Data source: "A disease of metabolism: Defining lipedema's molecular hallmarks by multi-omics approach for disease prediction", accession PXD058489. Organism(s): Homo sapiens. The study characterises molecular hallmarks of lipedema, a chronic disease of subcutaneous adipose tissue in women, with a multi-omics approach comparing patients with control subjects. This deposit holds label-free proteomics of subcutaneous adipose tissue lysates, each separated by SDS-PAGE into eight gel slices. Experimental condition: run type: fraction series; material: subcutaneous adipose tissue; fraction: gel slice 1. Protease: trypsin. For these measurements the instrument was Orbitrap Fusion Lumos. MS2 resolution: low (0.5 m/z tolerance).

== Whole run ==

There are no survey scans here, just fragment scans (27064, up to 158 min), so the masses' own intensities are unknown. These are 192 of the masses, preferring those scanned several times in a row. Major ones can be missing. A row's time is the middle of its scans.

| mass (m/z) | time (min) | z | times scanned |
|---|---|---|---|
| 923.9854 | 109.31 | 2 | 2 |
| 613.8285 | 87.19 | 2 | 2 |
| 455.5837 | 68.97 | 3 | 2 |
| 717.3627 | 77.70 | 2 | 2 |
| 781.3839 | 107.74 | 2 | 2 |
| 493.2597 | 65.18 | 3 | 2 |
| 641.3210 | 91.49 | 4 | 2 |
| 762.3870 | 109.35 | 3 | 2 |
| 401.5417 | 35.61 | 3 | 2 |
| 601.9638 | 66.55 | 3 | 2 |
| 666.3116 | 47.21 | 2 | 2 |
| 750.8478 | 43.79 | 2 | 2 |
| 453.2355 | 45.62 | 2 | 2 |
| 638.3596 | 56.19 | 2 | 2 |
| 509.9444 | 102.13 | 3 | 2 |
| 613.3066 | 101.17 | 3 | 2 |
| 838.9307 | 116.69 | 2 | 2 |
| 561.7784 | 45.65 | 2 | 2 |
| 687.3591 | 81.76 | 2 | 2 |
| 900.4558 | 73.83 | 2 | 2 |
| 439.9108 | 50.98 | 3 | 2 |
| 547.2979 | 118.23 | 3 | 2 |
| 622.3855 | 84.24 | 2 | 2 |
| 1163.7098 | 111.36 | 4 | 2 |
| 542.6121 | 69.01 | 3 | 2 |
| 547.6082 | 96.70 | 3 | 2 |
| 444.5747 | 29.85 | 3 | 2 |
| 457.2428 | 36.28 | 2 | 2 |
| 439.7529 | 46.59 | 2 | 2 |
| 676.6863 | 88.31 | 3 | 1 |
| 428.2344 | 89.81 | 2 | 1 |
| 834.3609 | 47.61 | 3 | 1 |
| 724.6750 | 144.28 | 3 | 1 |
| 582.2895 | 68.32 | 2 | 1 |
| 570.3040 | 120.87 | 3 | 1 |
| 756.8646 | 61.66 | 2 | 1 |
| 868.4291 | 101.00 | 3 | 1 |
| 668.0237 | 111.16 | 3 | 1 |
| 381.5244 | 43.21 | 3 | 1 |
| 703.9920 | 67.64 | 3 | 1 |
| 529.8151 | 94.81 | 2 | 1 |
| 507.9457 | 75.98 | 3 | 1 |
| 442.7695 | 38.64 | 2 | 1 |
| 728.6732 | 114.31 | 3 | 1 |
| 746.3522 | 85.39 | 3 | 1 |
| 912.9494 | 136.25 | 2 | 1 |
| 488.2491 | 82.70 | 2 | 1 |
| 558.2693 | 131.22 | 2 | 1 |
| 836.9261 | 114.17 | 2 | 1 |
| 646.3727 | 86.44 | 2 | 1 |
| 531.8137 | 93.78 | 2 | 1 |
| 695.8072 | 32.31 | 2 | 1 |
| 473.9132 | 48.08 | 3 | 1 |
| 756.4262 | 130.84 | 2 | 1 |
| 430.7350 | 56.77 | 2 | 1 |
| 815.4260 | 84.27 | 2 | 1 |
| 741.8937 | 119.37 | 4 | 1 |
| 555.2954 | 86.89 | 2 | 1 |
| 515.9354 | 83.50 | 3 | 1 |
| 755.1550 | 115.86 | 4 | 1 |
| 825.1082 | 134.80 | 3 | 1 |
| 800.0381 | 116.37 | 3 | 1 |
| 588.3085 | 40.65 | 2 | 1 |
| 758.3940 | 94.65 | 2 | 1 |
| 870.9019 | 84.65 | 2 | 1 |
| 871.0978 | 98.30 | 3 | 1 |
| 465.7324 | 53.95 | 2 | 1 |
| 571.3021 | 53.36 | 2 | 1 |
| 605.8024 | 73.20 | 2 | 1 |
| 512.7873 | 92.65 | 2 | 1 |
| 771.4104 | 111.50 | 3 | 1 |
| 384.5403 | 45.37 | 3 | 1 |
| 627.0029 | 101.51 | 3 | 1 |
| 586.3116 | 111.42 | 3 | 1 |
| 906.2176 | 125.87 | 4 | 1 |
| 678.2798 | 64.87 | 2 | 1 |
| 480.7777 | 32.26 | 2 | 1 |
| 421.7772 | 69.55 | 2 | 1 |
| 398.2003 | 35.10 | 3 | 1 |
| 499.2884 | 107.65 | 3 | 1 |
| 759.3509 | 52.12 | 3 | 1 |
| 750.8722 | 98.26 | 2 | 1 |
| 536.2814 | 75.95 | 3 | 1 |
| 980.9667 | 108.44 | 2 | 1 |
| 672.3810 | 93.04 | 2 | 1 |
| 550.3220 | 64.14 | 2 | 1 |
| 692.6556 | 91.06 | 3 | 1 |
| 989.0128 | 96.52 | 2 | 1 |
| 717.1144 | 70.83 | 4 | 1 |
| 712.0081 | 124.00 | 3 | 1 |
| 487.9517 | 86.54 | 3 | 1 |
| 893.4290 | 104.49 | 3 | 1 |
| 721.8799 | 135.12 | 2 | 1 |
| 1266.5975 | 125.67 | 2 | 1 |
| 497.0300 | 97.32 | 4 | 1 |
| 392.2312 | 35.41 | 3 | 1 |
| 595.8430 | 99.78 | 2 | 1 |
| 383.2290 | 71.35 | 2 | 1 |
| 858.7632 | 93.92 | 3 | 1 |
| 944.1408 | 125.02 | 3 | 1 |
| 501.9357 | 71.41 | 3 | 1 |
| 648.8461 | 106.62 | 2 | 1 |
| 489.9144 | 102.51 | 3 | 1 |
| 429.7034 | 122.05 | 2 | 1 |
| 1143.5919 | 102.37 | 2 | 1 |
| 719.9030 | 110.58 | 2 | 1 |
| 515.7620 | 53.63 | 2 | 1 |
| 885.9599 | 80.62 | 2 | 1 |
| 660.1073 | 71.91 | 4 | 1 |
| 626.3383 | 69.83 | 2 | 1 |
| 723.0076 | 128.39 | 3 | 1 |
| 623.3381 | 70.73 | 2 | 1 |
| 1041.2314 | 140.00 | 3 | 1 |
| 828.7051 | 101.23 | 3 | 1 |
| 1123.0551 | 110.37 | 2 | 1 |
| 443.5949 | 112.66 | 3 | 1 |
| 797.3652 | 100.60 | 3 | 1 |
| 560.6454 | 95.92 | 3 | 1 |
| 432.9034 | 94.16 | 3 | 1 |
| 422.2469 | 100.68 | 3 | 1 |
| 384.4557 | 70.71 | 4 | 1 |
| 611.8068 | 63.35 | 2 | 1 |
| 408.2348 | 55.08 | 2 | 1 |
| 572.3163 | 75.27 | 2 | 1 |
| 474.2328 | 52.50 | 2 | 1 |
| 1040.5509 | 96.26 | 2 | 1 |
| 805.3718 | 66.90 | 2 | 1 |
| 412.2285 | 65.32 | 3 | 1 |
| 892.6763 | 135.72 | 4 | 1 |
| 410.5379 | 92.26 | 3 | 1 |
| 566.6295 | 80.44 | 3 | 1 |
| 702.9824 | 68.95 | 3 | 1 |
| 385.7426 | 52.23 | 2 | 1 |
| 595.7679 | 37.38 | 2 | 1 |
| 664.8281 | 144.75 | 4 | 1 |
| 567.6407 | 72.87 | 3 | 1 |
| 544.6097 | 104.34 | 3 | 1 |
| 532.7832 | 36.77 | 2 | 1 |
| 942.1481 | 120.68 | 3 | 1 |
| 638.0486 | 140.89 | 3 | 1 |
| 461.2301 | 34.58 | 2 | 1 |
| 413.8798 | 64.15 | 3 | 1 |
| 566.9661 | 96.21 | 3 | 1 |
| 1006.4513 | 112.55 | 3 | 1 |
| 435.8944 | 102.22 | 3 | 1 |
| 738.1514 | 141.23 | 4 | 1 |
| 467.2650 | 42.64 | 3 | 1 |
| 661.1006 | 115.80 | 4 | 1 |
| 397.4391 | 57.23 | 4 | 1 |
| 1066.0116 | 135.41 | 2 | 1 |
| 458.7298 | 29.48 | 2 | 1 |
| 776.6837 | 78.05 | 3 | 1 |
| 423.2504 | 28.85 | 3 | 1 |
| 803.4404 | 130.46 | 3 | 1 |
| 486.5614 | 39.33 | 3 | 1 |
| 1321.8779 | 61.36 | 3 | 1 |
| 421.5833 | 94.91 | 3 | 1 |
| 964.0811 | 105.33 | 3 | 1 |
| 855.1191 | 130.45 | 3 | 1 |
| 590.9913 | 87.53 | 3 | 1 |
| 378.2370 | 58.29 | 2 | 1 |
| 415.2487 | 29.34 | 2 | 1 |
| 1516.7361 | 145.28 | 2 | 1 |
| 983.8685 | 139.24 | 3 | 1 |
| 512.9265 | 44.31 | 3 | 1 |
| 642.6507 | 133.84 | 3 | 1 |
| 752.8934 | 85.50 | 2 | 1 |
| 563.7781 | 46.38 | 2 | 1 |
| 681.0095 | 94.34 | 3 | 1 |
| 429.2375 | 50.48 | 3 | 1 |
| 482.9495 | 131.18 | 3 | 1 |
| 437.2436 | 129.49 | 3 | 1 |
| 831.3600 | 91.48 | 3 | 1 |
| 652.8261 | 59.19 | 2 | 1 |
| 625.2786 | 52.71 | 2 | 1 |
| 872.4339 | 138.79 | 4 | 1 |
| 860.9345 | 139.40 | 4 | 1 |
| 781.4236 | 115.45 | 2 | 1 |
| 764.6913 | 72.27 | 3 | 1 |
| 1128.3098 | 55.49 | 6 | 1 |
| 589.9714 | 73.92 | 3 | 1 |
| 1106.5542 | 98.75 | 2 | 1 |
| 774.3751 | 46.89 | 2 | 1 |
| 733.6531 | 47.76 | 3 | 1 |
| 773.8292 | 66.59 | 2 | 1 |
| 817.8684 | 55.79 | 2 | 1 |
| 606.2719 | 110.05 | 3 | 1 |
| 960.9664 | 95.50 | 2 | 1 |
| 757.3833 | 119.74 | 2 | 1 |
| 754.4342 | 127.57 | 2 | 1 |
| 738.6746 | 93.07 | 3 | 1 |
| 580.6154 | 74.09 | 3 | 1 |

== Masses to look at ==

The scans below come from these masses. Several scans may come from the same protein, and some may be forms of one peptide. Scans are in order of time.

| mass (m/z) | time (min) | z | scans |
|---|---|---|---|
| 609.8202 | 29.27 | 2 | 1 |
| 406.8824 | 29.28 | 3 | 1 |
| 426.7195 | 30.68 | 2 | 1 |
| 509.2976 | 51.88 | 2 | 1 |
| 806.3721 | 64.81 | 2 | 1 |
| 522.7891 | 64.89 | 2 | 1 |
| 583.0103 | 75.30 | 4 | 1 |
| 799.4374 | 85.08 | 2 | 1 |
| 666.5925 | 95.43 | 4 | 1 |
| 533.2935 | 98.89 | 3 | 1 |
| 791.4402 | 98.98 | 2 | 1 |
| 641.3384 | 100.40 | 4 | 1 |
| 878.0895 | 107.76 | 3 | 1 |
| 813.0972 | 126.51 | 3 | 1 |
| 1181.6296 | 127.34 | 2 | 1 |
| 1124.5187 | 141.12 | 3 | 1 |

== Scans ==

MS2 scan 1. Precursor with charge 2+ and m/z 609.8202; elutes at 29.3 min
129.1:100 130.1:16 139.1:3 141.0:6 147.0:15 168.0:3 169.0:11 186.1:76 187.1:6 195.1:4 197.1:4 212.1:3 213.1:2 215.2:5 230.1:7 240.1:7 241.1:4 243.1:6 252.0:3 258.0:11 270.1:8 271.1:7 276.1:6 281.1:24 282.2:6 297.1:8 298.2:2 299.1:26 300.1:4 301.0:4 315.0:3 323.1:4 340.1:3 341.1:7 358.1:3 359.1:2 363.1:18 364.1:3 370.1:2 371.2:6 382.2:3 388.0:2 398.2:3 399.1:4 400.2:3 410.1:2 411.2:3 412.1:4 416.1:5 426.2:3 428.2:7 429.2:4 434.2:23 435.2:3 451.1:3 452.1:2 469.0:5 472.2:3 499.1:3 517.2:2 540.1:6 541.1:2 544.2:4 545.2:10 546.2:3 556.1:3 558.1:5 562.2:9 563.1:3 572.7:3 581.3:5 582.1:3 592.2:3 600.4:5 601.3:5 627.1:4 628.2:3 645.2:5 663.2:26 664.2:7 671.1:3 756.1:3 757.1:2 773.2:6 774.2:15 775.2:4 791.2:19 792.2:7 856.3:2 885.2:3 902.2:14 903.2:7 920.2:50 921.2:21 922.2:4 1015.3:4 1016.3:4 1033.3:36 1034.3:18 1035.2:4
Explained peaks: 147.0: y1 +K, 276.1: y2 +E, 363.1: y3 +S, 434.2: y4 +A, 562.2: y5 +Q, 663.2: y6 +T, 791.2: y7 +Q, 920.2: y8 +E, 1033.3: y9 +I, 186.1: b2 +GK, 299.1: b3 +I, 428.2: b4 +E, 556.1: b5 +Q, 856.3: b8 +TQA, 129.1: y1-H2O, 258.0: y2-H2O, 416.1: y4-H2O, 544.2: y5-H2O, 545.2: y5-NH3, 774.2: y7-NH3, 902.2: y8-H2O, 168.0: b2-H2O, 169.0: b2-NH3, 281.1: b3-H2O, 410.1: b4-H2O, 411.2: b4-NH3, 364.1: y3 isotope, 435.2: y4 isotope, 546.2: y5-NH3 isotope, 563.1: y5 isotope, 664.2: y6 isotope, 775.2: y7-NH3 isotope, 792.2: y7 isotope, 921.2: y8 isotope, 1034.3: y9 isotope
Best candidate: GKIEQTQASEK, 99%

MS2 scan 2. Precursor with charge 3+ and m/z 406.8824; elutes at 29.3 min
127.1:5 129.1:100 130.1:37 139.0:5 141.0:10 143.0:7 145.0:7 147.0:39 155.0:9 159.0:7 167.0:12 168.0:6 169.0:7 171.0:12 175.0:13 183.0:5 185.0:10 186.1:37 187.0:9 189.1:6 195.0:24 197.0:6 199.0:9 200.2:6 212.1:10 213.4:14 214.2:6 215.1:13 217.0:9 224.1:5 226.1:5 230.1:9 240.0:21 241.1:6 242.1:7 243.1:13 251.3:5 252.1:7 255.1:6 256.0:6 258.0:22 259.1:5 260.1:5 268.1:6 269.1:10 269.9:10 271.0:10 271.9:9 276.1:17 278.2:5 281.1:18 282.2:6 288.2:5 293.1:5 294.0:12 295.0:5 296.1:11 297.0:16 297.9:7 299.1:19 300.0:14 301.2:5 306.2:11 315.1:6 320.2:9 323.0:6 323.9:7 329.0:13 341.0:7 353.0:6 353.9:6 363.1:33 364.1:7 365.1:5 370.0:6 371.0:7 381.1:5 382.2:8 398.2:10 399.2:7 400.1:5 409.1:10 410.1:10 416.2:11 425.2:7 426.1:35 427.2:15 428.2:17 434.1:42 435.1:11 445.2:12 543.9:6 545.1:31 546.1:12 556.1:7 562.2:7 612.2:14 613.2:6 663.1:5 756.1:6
The same neutral mass as scan 1, in a different charge state and at about the same time. The peaks in common include that scan's b2, b3, b4, y1, y2, y3, y4 and y5.
Explained peaks: 147.0: y1 +K, 276.1: y2 +E, 363.1: y3 +S, 434.1: y4 +A, 562.2: y5 +Q, 186.1: b2 +GK, 299.1: b3 +I, 428.2: b4 +E, 129.1: y1-H2O, 281.1: b3-H2O, 320.2: b6-H2O 2+, 364.1: y3 isotope, 435.1: y4 isotope
Best candidate: GKIEQTQASEK, 99%

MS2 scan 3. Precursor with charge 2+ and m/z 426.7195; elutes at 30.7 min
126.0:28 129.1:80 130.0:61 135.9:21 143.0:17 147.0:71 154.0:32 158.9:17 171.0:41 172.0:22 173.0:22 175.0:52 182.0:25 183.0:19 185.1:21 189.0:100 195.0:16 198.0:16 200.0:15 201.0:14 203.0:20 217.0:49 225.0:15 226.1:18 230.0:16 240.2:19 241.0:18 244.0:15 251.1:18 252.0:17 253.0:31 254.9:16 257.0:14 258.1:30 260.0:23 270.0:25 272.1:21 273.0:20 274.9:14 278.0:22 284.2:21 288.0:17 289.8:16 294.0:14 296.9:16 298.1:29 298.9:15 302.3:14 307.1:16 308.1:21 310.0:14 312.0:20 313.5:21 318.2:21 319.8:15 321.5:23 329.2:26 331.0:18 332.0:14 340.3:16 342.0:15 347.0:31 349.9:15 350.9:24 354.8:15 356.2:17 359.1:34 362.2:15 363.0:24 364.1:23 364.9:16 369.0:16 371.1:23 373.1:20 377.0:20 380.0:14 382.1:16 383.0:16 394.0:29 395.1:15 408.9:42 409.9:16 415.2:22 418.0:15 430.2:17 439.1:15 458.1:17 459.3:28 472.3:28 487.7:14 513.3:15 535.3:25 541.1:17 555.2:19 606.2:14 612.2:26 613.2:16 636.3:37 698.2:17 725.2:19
Explained peaks: 147.0: y1 +K, 347.0: y3 +SL, 535.3: y5 +ST, 636.3: y6 +T, 217.0: b2 +SE, 129.1: y1-H2O, 189.0: a2
Best candidate: SETSTSLK, 99%

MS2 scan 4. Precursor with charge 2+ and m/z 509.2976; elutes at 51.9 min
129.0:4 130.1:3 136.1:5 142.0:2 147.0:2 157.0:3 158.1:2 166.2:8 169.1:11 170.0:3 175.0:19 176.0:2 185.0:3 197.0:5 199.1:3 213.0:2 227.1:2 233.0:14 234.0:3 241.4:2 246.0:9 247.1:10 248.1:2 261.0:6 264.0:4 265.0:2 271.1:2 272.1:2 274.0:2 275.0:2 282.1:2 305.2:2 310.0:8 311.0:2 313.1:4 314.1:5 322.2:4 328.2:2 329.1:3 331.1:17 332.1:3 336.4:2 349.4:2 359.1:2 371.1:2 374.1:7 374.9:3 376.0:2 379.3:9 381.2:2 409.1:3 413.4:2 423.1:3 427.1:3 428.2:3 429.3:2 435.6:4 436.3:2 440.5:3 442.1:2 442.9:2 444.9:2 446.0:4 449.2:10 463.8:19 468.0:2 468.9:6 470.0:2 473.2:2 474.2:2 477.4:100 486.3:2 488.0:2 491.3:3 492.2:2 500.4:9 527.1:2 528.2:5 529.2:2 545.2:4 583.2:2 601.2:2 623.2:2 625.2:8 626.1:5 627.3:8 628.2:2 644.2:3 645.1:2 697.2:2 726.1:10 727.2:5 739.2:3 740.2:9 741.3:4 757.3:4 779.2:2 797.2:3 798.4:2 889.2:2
Explained peaks: 175.0: y1 +R, 331.1: y2 +R, 545.2: y4 +VD, 379.3: y6 2+ +LV, 261.0: b2 +M[+15.9949]I, 374.1: b3 +L, 473.2: b4 +V, 157.0: y1-H2O, 313.1: y2-H2O, 528.2: y4-NH3, 627.3: y5-NH3, 740.2: y6-NH3, 233.0: a2, 500.4: p-H2O 2+, 529.2: y4-NH3 isotope, 628.2: y5-NH3 isotope, 741.3: y6-NH3 isotope
Best candidate: M[+15.9949]ILVVDRR, 99%

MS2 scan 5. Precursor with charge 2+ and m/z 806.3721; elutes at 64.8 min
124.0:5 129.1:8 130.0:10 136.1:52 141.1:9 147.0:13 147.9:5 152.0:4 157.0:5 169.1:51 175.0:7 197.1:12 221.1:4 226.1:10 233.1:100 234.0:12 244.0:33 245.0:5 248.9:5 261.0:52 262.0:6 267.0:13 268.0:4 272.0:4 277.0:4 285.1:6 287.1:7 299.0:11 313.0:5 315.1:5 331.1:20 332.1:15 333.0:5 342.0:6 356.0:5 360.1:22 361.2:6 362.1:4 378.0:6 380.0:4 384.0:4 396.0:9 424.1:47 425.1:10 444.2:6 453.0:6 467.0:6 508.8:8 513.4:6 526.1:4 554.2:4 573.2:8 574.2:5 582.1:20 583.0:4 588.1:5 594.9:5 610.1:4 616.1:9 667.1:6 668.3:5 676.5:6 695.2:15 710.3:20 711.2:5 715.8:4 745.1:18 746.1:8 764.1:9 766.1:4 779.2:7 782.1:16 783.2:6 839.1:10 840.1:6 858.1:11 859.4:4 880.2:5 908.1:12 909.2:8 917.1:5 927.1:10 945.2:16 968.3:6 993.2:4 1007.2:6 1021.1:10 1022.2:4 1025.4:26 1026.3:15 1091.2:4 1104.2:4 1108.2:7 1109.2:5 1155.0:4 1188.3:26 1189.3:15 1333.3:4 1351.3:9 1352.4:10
Explained peaks: 147.0: y1 +K, 244.0: y2 +P, 331.1: y3 +S, 444.2: y4 +L, 573.2: y5 +E, 710.3: y6 +H, 968.3: y8 +EE, 1025.4: y9 +G, 1188.3: y10 +Y, 261.0: b2 +M[+15.9949]L, 424.1: b3 +Y, 129.1: y1-H2O, 130.0: y1-NH3, 226.1: y2-H2O, 313.0: y3-H2O, 233.1: a2, 396.0: a3, 616.1: a5, 136.1: imm(Y), 425.1: b3 isotope, 711.2: y6 isotope, 1026.3: y9 isotope, 1189.3: y10 isotope
Best candidate: M[+15.9949]LYYGEEHELSPK, 99%

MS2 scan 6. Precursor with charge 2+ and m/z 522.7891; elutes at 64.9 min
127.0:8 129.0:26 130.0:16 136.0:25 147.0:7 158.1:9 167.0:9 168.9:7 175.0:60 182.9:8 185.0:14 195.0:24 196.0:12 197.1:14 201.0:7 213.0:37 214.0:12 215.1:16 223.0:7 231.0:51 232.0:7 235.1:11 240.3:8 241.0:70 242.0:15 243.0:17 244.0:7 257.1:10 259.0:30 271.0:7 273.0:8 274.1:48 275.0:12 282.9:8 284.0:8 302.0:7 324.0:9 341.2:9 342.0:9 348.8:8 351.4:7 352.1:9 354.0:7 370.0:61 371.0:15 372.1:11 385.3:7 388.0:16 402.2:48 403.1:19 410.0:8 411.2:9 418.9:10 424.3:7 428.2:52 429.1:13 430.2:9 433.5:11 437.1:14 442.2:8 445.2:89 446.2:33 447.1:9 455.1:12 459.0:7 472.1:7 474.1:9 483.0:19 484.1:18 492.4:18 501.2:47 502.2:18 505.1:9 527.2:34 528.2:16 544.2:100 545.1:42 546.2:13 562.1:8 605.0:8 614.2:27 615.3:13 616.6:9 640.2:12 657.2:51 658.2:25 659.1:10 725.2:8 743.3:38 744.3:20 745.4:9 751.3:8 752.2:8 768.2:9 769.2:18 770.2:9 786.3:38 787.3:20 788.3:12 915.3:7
Explained peaks: 175.0: y1 +R, 274.1: y2 +V, 445.2: y3 +K[+43.0058], 544.2: y4 +V, 657.2: y5 +L, 786.3: y6 +E, 915.3: y7 +E, 259.0: b2 +EE, 388.0: b3 +E, 501.2: b4 +L, 257.1: y2-NH3, 241.0: b2-H2O, 370.0: b3-H2O, 483.0: b4-H2O, 231.0: a2, 371.0: b3-H2O isotope, 446.2: y3 isotope, 502.2: b4 isotope, 545.1: y4 isotope, 658.2: y5 isotope, 787.3: y6 isotope
Best candidate: EEELVK[+43.0058]VR, 90%

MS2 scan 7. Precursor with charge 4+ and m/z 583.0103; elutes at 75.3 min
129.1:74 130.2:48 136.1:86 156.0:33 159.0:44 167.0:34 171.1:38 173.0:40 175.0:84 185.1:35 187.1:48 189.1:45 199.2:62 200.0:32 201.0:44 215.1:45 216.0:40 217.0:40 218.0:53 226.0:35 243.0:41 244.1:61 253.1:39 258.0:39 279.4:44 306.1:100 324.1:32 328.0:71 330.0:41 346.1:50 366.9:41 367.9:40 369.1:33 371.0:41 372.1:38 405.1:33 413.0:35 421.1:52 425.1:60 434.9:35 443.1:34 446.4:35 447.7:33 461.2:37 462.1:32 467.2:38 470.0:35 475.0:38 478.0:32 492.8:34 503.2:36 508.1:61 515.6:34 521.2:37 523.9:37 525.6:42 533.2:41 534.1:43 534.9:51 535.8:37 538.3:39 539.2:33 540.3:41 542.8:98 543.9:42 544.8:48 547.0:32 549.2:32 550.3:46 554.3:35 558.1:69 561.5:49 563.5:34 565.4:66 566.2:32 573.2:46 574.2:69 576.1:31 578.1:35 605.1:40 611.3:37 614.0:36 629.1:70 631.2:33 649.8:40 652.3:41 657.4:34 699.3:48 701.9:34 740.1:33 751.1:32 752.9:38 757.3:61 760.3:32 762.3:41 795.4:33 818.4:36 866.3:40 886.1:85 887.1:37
Explained peaks: 175.0: y1 +R, 306.1: y2 +M, 421.1: y3 +D, 558.1: y4 +H, 629.1: y5 +A, 757.3: y6 +Q, 657.4: y11 2+, 217.0: b2 +ES
Best candidate: ESM[+15.9949]DTIN[+0.9840]HASQLVEQAHDMR, 75% / ESM[+15.9949]DTINHASQ[+0.9840]LVEQAHDMR, 10% / something else, 15%

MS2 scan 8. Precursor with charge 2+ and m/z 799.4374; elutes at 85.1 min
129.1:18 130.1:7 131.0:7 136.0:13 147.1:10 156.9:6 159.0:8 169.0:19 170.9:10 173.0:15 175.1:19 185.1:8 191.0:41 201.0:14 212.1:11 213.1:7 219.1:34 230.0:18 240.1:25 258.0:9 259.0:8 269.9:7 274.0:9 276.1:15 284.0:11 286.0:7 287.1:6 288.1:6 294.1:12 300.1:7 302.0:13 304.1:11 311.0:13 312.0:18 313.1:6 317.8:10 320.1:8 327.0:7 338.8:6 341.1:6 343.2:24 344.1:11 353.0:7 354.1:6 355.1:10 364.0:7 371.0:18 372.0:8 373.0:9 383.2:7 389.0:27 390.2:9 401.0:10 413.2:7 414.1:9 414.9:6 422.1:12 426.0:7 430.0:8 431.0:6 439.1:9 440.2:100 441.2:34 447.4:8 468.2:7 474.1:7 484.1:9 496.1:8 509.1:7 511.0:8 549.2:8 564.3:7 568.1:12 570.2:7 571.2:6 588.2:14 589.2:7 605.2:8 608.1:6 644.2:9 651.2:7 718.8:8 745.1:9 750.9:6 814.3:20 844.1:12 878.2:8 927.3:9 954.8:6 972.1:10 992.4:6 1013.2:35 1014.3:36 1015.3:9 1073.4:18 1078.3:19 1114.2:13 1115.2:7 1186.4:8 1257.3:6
Explained peaks: 147.1: y1 +K, 343.2: y3 +PV, 440.2: y4 +P, 568.1: y5 +K, 878.2: y7 +YM[+15.9949], 1078.3: y9 +SL, 219.1: b2 +AF, 320.1: b3 +T, 129.1: y1-H2O, 422.1: y4-H2O, 201.0: b2-H2O, 302.0: b3-H2O, 389.0: b4-H2O, 191.0: a2, 136.0: imm(Y), 390.2: b4-H2O isotope, 441.2: y4 isotope
Best candidate: AFTSLSLYM[+15.9949]KPPVK, 99%

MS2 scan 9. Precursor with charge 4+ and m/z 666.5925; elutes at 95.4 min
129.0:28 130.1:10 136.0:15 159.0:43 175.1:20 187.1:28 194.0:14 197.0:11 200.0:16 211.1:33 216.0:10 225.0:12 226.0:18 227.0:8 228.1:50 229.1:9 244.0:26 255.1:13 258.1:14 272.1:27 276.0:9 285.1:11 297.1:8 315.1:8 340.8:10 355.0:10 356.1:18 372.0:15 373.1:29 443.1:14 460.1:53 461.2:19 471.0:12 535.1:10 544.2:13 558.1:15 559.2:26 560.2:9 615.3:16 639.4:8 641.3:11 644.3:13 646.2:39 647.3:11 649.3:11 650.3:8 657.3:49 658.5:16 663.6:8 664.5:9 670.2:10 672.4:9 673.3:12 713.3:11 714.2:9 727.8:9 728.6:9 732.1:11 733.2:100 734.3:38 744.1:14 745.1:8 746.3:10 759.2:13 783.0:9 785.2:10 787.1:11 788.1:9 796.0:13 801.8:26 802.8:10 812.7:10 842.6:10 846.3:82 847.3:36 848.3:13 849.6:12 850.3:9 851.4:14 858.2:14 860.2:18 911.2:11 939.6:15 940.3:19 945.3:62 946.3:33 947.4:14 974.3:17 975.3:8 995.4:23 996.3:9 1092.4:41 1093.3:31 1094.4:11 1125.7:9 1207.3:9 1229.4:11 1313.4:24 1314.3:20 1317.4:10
Explained peaks: 175.1: y1 +R, 276.0: y2 +T, 373.1: y3 +P, 460.1: y4 +S, 559.2: y5 +V, 646.2: y6 +S, 733.2: y7 +S, 846.3: y8 +I, 945.3: y9 +V, 1092.4: y10 +F, 1229.4: y11 +H, 744.1: y14 2+ +GLS, 858.2: y16 2+ +ND, 1125.7: y20 2+, 228.1: b2 +VQ, 315.1: b3 +S, 657.3: b6 +VDK, 785.2: b7 +Q, 258.1: y2-H2O, 356.1: y3-NH3, 443.1: y4-NH3, 211.1: b2-NH3, 297.1: b3-H2O, 200.0: a2, 136.0: imm(Y), 461.2: y4 isotope, 560.2: y5 isotope, 647.3: y6 isotope, 734.3: y7 isotope, 847.3: y8 isotope, 946.3: y9 isotope, 1093.3: y10 isotope
Best candidate: VQSVDKQYNDGLSHFVISSVSPTR, 99%

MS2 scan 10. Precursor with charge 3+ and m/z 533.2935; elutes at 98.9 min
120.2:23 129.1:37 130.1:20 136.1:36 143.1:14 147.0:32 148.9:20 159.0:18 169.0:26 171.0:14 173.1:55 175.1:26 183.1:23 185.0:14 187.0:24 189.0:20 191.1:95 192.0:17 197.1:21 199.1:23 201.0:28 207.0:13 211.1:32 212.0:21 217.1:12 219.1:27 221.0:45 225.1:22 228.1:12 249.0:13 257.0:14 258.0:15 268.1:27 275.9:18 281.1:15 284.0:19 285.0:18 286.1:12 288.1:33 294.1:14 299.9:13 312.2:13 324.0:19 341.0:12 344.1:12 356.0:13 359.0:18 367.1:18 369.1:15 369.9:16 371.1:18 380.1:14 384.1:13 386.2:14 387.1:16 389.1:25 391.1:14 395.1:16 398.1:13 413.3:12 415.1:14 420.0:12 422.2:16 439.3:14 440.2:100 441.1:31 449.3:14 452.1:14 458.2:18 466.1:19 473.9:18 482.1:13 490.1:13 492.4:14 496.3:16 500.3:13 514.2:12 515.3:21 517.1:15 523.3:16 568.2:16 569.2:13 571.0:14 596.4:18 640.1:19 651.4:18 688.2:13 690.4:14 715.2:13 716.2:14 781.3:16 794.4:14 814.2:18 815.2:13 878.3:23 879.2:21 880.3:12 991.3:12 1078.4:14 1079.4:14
Same neutral mass as scan 8, at another charge, but 14 min later. Shared peaks include scan 8's b2, y1, y4, y5, y7 and y9.
Explained peaks: 147.0: y1 +K, 440.2: y4 +PPV, 221.0: y4 2+, 568.2: y5 +K, 715.2: y6 +M[+15.9949], 878.3: y7 +Y, 991.3: y8 +L, 496.3: y8 2+, 1078.4: y9 +S, 596.4: y10 2+ +L, 640.1: y11 2+ +S, 690.4: y12 2+ +T, 219.1: b2 +AF, 129.1: y1-H2O, 201.0: b2-H2O, 389.1: b4-H2O, 191.1: a2, 136.1: imm(Y), 441.1: y4 isotope
Best candidate: AFTSLSLYM[+15.9949]KPPVK, 99%

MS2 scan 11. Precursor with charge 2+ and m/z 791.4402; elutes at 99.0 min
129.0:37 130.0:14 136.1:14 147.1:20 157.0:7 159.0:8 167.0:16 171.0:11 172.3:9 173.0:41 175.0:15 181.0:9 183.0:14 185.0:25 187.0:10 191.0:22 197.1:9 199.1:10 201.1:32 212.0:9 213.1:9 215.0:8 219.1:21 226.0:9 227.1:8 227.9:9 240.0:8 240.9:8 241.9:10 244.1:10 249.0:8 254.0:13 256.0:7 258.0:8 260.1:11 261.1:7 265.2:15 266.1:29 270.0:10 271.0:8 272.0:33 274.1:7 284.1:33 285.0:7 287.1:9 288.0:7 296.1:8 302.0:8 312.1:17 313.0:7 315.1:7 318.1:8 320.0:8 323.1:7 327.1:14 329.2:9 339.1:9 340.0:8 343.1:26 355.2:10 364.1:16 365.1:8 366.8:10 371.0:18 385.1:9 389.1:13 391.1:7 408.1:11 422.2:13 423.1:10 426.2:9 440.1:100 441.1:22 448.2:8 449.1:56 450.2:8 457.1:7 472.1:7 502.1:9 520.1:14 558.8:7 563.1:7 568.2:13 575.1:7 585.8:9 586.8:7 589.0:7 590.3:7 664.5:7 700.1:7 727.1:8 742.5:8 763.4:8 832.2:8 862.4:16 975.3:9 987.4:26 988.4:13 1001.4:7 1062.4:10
Relative to scan 10, this peptide measures about 15.99 Da lighter. Shared peaks include that scan's b2, y1, y4 and y5. Shifted by that mass: that scan's y7 to 862.4.
Explained peaks: 147.1: y1 +K, 343.1: y3 +PV, 440.1: y4 +P, 568.2: y5 +K, 862.4: y7 +YM, 219.1: b2 +AF, 320.0: b3 +T, 129.0: y1-H2O, 422.2: y4-H2O, 201.1: b2-H2O, 302.0: b3-H2O, 389.1: b4-H2O, 191.0: a2, 136.1: imm(Y), 441.1: y4 isotope
Best candidate: AFTSLSLYMKPPVK, 99%

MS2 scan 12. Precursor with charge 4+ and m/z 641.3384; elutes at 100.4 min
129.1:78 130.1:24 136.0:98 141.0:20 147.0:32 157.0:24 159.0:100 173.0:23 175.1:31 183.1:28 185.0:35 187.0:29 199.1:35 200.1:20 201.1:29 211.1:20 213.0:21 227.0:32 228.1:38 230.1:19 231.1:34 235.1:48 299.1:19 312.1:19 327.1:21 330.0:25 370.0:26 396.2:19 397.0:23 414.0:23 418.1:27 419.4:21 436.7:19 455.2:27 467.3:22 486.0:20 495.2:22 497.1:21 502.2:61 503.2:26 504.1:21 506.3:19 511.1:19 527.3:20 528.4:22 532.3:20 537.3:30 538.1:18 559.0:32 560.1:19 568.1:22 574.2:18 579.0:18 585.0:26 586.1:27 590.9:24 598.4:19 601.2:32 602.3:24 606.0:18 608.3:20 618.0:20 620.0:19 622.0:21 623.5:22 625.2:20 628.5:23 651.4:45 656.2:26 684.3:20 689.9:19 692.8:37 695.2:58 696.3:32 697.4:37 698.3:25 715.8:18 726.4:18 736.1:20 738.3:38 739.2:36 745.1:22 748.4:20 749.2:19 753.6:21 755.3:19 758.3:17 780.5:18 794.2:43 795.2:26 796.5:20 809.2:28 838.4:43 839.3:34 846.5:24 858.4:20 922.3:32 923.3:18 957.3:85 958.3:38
Explained peaks: 147.0: y1 +K, 418.1: y4 +LGT, 532.3: y5 +N, 695.2: y6 +Y, 794.2: y7 +V, 957.3: y8 +Y, 211.1: b3 2+ +KEY, 568.1: b4 +M[+15.9949], 625.2: b5 +G, 738.3: b6 +L, 809.2: b7 +A, 922.3: b8 +I, 697.4: b12 2+, 136.0: imm(Y), 696.3: y6 isotope, 795.2: y7 isotope, 923.3: b8 isotope, 958.3: y8 isotope
Best candidate: KEYM[+15.9949]GLAIKNDNLVYVYNLGTK, 99%

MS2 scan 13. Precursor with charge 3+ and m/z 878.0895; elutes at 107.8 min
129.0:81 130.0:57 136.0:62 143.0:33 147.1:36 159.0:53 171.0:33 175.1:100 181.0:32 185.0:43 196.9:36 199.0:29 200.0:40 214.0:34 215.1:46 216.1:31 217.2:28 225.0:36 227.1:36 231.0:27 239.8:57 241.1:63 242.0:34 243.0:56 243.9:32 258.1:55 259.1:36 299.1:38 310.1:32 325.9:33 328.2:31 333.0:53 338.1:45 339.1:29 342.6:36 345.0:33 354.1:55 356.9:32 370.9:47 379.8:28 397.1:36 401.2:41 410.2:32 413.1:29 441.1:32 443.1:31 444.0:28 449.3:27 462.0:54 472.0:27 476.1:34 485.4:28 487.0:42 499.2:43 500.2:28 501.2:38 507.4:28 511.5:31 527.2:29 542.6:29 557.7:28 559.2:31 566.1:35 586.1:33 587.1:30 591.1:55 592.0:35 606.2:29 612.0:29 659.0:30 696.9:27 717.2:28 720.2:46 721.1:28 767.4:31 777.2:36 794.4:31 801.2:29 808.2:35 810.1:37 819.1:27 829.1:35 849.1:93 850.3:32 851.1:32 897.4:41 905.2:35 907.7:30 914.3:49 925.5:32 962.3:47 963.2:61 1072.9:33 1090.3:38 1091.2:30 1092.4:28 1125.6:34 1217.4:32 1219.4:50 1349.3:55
Explained peaks: 175.1: y1 +R, 333.0: y3 +SA, 462.0: y4 +E, 591.1: y5 +E, 720.2: y6 +E, 849.1: y7 +E, 962.3: y8 +L, 1090.3: y9 +Q, 1219.4: y10 +E, 559.2: b4, 801.2: b6 +QN, 401.2: b6 2+, 914.3: b7 +I, 586.1: b9 2+ +QE, 472.0: b11 3+ +LE, 557.7: b13 3+ +EQ, 413.1: b3-H2O, 721.1: y6 isotope, 1091.2: y9 isotope
Best candidate: KK[+43.0058]MQQNIQELEEQLEEEESAR, 65% / K[+43.0058]KMQQNIQELEEQLEEEESAR, 25%

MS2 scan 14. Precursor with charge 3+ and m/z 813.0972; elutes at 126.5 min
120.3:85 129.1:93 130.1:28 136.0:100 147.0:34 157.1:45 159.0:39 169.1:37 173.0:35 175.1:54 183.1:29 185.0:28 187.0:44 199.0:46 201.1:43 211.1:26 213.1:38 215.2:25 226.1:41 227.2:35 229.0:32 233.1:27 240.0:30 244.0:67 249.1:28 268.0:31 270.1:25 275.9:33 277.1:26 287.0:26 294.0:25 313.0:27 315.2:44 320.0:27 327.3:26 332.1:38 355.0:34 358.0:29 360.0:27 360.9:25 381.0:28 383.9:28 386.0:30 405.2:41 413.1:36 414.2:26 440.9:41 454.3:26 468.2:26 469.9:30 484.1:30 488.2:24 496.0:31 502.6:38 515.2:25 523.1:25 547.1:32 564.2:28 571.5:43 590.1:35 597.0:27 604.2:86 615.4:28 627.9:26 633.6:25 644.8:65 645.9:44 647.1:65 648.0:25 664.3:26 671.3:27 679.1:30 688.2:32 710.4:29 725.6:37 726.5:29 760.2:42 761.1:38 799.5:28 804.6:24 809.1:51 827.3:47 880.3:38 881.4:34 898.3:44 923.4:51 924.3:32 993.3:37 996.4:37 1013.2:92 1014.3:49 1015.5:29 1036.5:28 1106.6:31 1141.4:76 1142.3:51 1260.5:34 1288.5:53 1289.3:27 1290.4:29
Explained peaks: 147.0: y1 +K, 332.1: y3 +NA, 590.1: y5 +SK[+43.0058], 647.1: y6 +G, 760.2: y7 +L, 923.4: y8 +Y, 1036.5: y9 +L, 383.9: y10 3+ +I, 827.3: b7, 898.3: b8 +A, 1141.4: b10 +DQ, 1288.5: b11 +F, 644.8: b11 2+, 880.3: b8-H2O, 355.0: a3, 571.5: b10 2+ or y15 3+, 136.0: imm(Y), 648.0: y6 isotope, 924.3: y8 isotope, 1142.3: b10 isotope, 1289.3: b11 isotope
Best candidate: RPELTETADQFILYLGSK[+43.0058]NAK, 90%

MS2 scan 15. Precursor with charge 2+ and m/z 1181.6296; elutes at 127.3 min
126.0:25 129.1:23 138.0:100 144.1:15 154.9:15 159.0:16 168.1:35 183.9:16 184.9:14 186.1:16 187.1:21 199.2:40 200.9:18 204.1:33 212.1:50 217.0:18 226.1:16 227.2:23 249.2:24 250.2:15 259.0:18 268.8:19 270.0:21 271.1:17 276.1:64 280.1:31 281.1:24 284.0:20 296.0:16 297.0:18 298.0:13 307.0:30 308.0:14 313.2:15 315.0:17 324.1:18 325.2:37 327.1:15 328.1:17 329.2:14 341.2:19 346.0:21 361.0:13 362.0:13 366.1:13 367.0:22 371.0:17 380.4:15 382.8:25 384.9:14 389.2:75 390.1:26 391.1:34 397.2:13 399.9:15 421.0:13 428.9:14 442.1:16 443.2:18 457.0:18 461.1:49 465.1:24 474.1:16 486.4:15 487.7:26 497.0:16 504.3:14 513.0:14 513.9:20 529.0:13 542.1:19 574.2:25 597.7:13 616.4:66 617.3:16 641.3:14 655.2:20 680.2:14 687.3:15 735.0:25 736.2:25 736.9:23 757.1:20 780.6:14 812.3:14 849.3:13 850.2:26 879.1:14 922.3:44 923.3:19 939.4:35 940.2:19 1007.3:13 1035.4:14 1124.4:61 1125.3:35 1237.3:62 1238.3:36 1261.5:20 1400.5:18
Explained peaks: 616.4: y5, 939.4: y8 +PPE, 1124.4: y11 +GGA, 1237.3: y12 +I, 1400.5: y13 +Y, 276.1: b2 +M[+15.9949]K, 389.2: b3 +I, 849.3: b7, 259.0: b2-NH3, 371.0: b3-H2O, 361.0: a3, 617.3: y5 isotope, 940.2: y8 isotope, 1125.3: y11 isotope, 1238.3: y12 isotope
Best candidate: M[+15.9949]KIPFTDIYIGGAPPEILQSR, 99%

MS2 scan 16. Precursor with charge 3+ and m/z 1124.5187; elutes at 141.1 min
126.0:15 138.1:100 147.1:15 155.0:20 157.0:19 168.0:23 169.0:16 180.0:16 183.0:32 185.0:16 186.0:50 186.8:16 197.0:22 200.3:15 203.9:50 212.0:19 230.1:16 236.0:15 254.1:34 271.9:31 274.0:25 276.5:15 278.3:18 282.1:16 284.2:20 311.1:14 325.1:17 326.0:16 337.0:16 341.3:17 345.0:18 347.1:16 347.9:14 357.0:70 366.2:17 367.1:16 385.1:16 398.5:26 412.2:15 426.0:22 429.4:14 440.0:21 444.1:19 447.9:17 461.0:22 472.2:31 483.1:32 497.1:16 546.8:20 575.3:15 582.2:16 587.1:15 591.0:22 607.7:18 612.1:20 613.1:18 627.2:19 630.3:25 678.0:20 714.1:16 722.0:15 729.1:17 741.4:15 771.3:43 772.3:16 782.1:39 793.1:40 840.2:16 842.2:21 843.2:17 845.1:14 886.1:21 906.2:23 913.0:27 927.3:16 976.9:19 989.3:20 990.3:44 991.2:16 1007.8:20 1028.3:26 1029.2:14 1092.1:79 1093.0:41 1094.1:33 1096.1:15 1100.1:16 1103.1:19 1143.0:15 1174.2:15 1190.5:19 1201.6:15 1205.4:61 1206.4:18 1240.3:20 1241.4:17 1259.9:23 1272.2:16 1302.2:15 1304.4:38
Explained peaks: 147.1: y1 +K, 357.0: y3 +PL, 472.2: y4 +D, 771.3: y7 +GQN, 842.2: y8 +A, 989.3: y9 +F, 311.1: b2 +M[+15.9949]Y, 282.1: b4 2+ +HD, 678.0: b5 +D, 793.1: b6 +D, 906.2: b7 +L, 546.8: b9 2+ +AD, 1205.4: b10 +L, 1304.4: b11 +V, 772.3: y7 isotope, 1206.4: b10 isotope
Best candidate: M[+15.9949]YHDDDLADLVFPSSATADTSIFAGQNDPLK selected as M+1, 50% / M[+15.9949]YHDDDLADLVFPSSATADTSIFAGQN[+0.9840]DPLK, 35% / something else, 15%

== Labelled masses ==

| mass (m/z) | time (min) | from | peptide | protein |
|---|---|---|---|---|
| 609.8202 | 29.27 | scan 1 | GKIEQTQASEK | LAMA4 |
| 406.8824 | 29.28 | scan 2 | GKIEQTQASEK | LAMA4 |
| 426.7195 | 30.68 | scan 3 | SETSTSLK | COL12A1 |
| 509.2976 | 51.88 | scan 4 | M[+15.9949]ILVVDRR | LAMA4 |
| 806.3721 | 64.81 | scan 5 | M[+15.9949]LYYGEEHELSPK | LAMA4 |
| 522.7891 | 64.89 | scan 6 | EEELVK[+43.0058]VR | MYH9 |
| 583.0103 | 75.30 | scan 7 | ESM[+15.9949]DTIN[+0.9840]HASQLVEQAHDMR (site uncertain) | LAMA4 |
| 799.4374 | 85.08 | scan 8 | AFTSLSLYM[+15.9949]KPPVK | LAMA4 |
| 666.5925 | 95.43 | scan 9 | VQSVDKQYNDGLSHFVISSVSPTR | LAMA4 |
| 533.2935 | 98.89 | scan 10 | AFTSLSLYM[+15.9949]KPPVK | LAMA4 |
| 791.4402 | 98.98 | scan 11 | AFTSLSLYMKPPVK | LAMA4 |
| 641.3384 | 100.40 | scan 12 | KEYM[+15.9949]GLAIKNDNLVYVYNLGTK | LAMA4 |
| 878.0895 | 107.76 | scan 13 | KK[+43.0058]MQQNIQELEEQLEEEESAR (site uncertain) | MYH9 |
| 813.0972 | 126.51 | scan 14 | RPELTETADQFILYLGSK[+43.0058]NAK | LAMA4 |
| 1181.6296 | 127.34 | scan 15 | M[+15.9949]KIPFTDIYIGGAPPEILQSR | LAMA4 |
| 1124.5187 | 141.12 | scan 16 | M[+15.9949]YHDDDLADLVFPSSATADTSIFAGQNDPLK selected as M+1 (uncertain) | MAP4 |

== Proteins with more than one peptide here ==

- Scans 1, 2, 4, 5, 7, 8, 9, 10, 11, 12, 14 and 15: 9 peptides of Laminin subunit alpha-4 (LAMA4, Q16363). These scans cover residues 373-392, 402-414, 857-913, 1149-1156, 1166-1186, 1300-1323 and 1341-1351 of its 1823 residues.
- Scans 6 and 13: 2 peptides of Myosin-9 (MYH9, P35579). These scans cover residues 851-858 and 939-959 of its 1960 residues.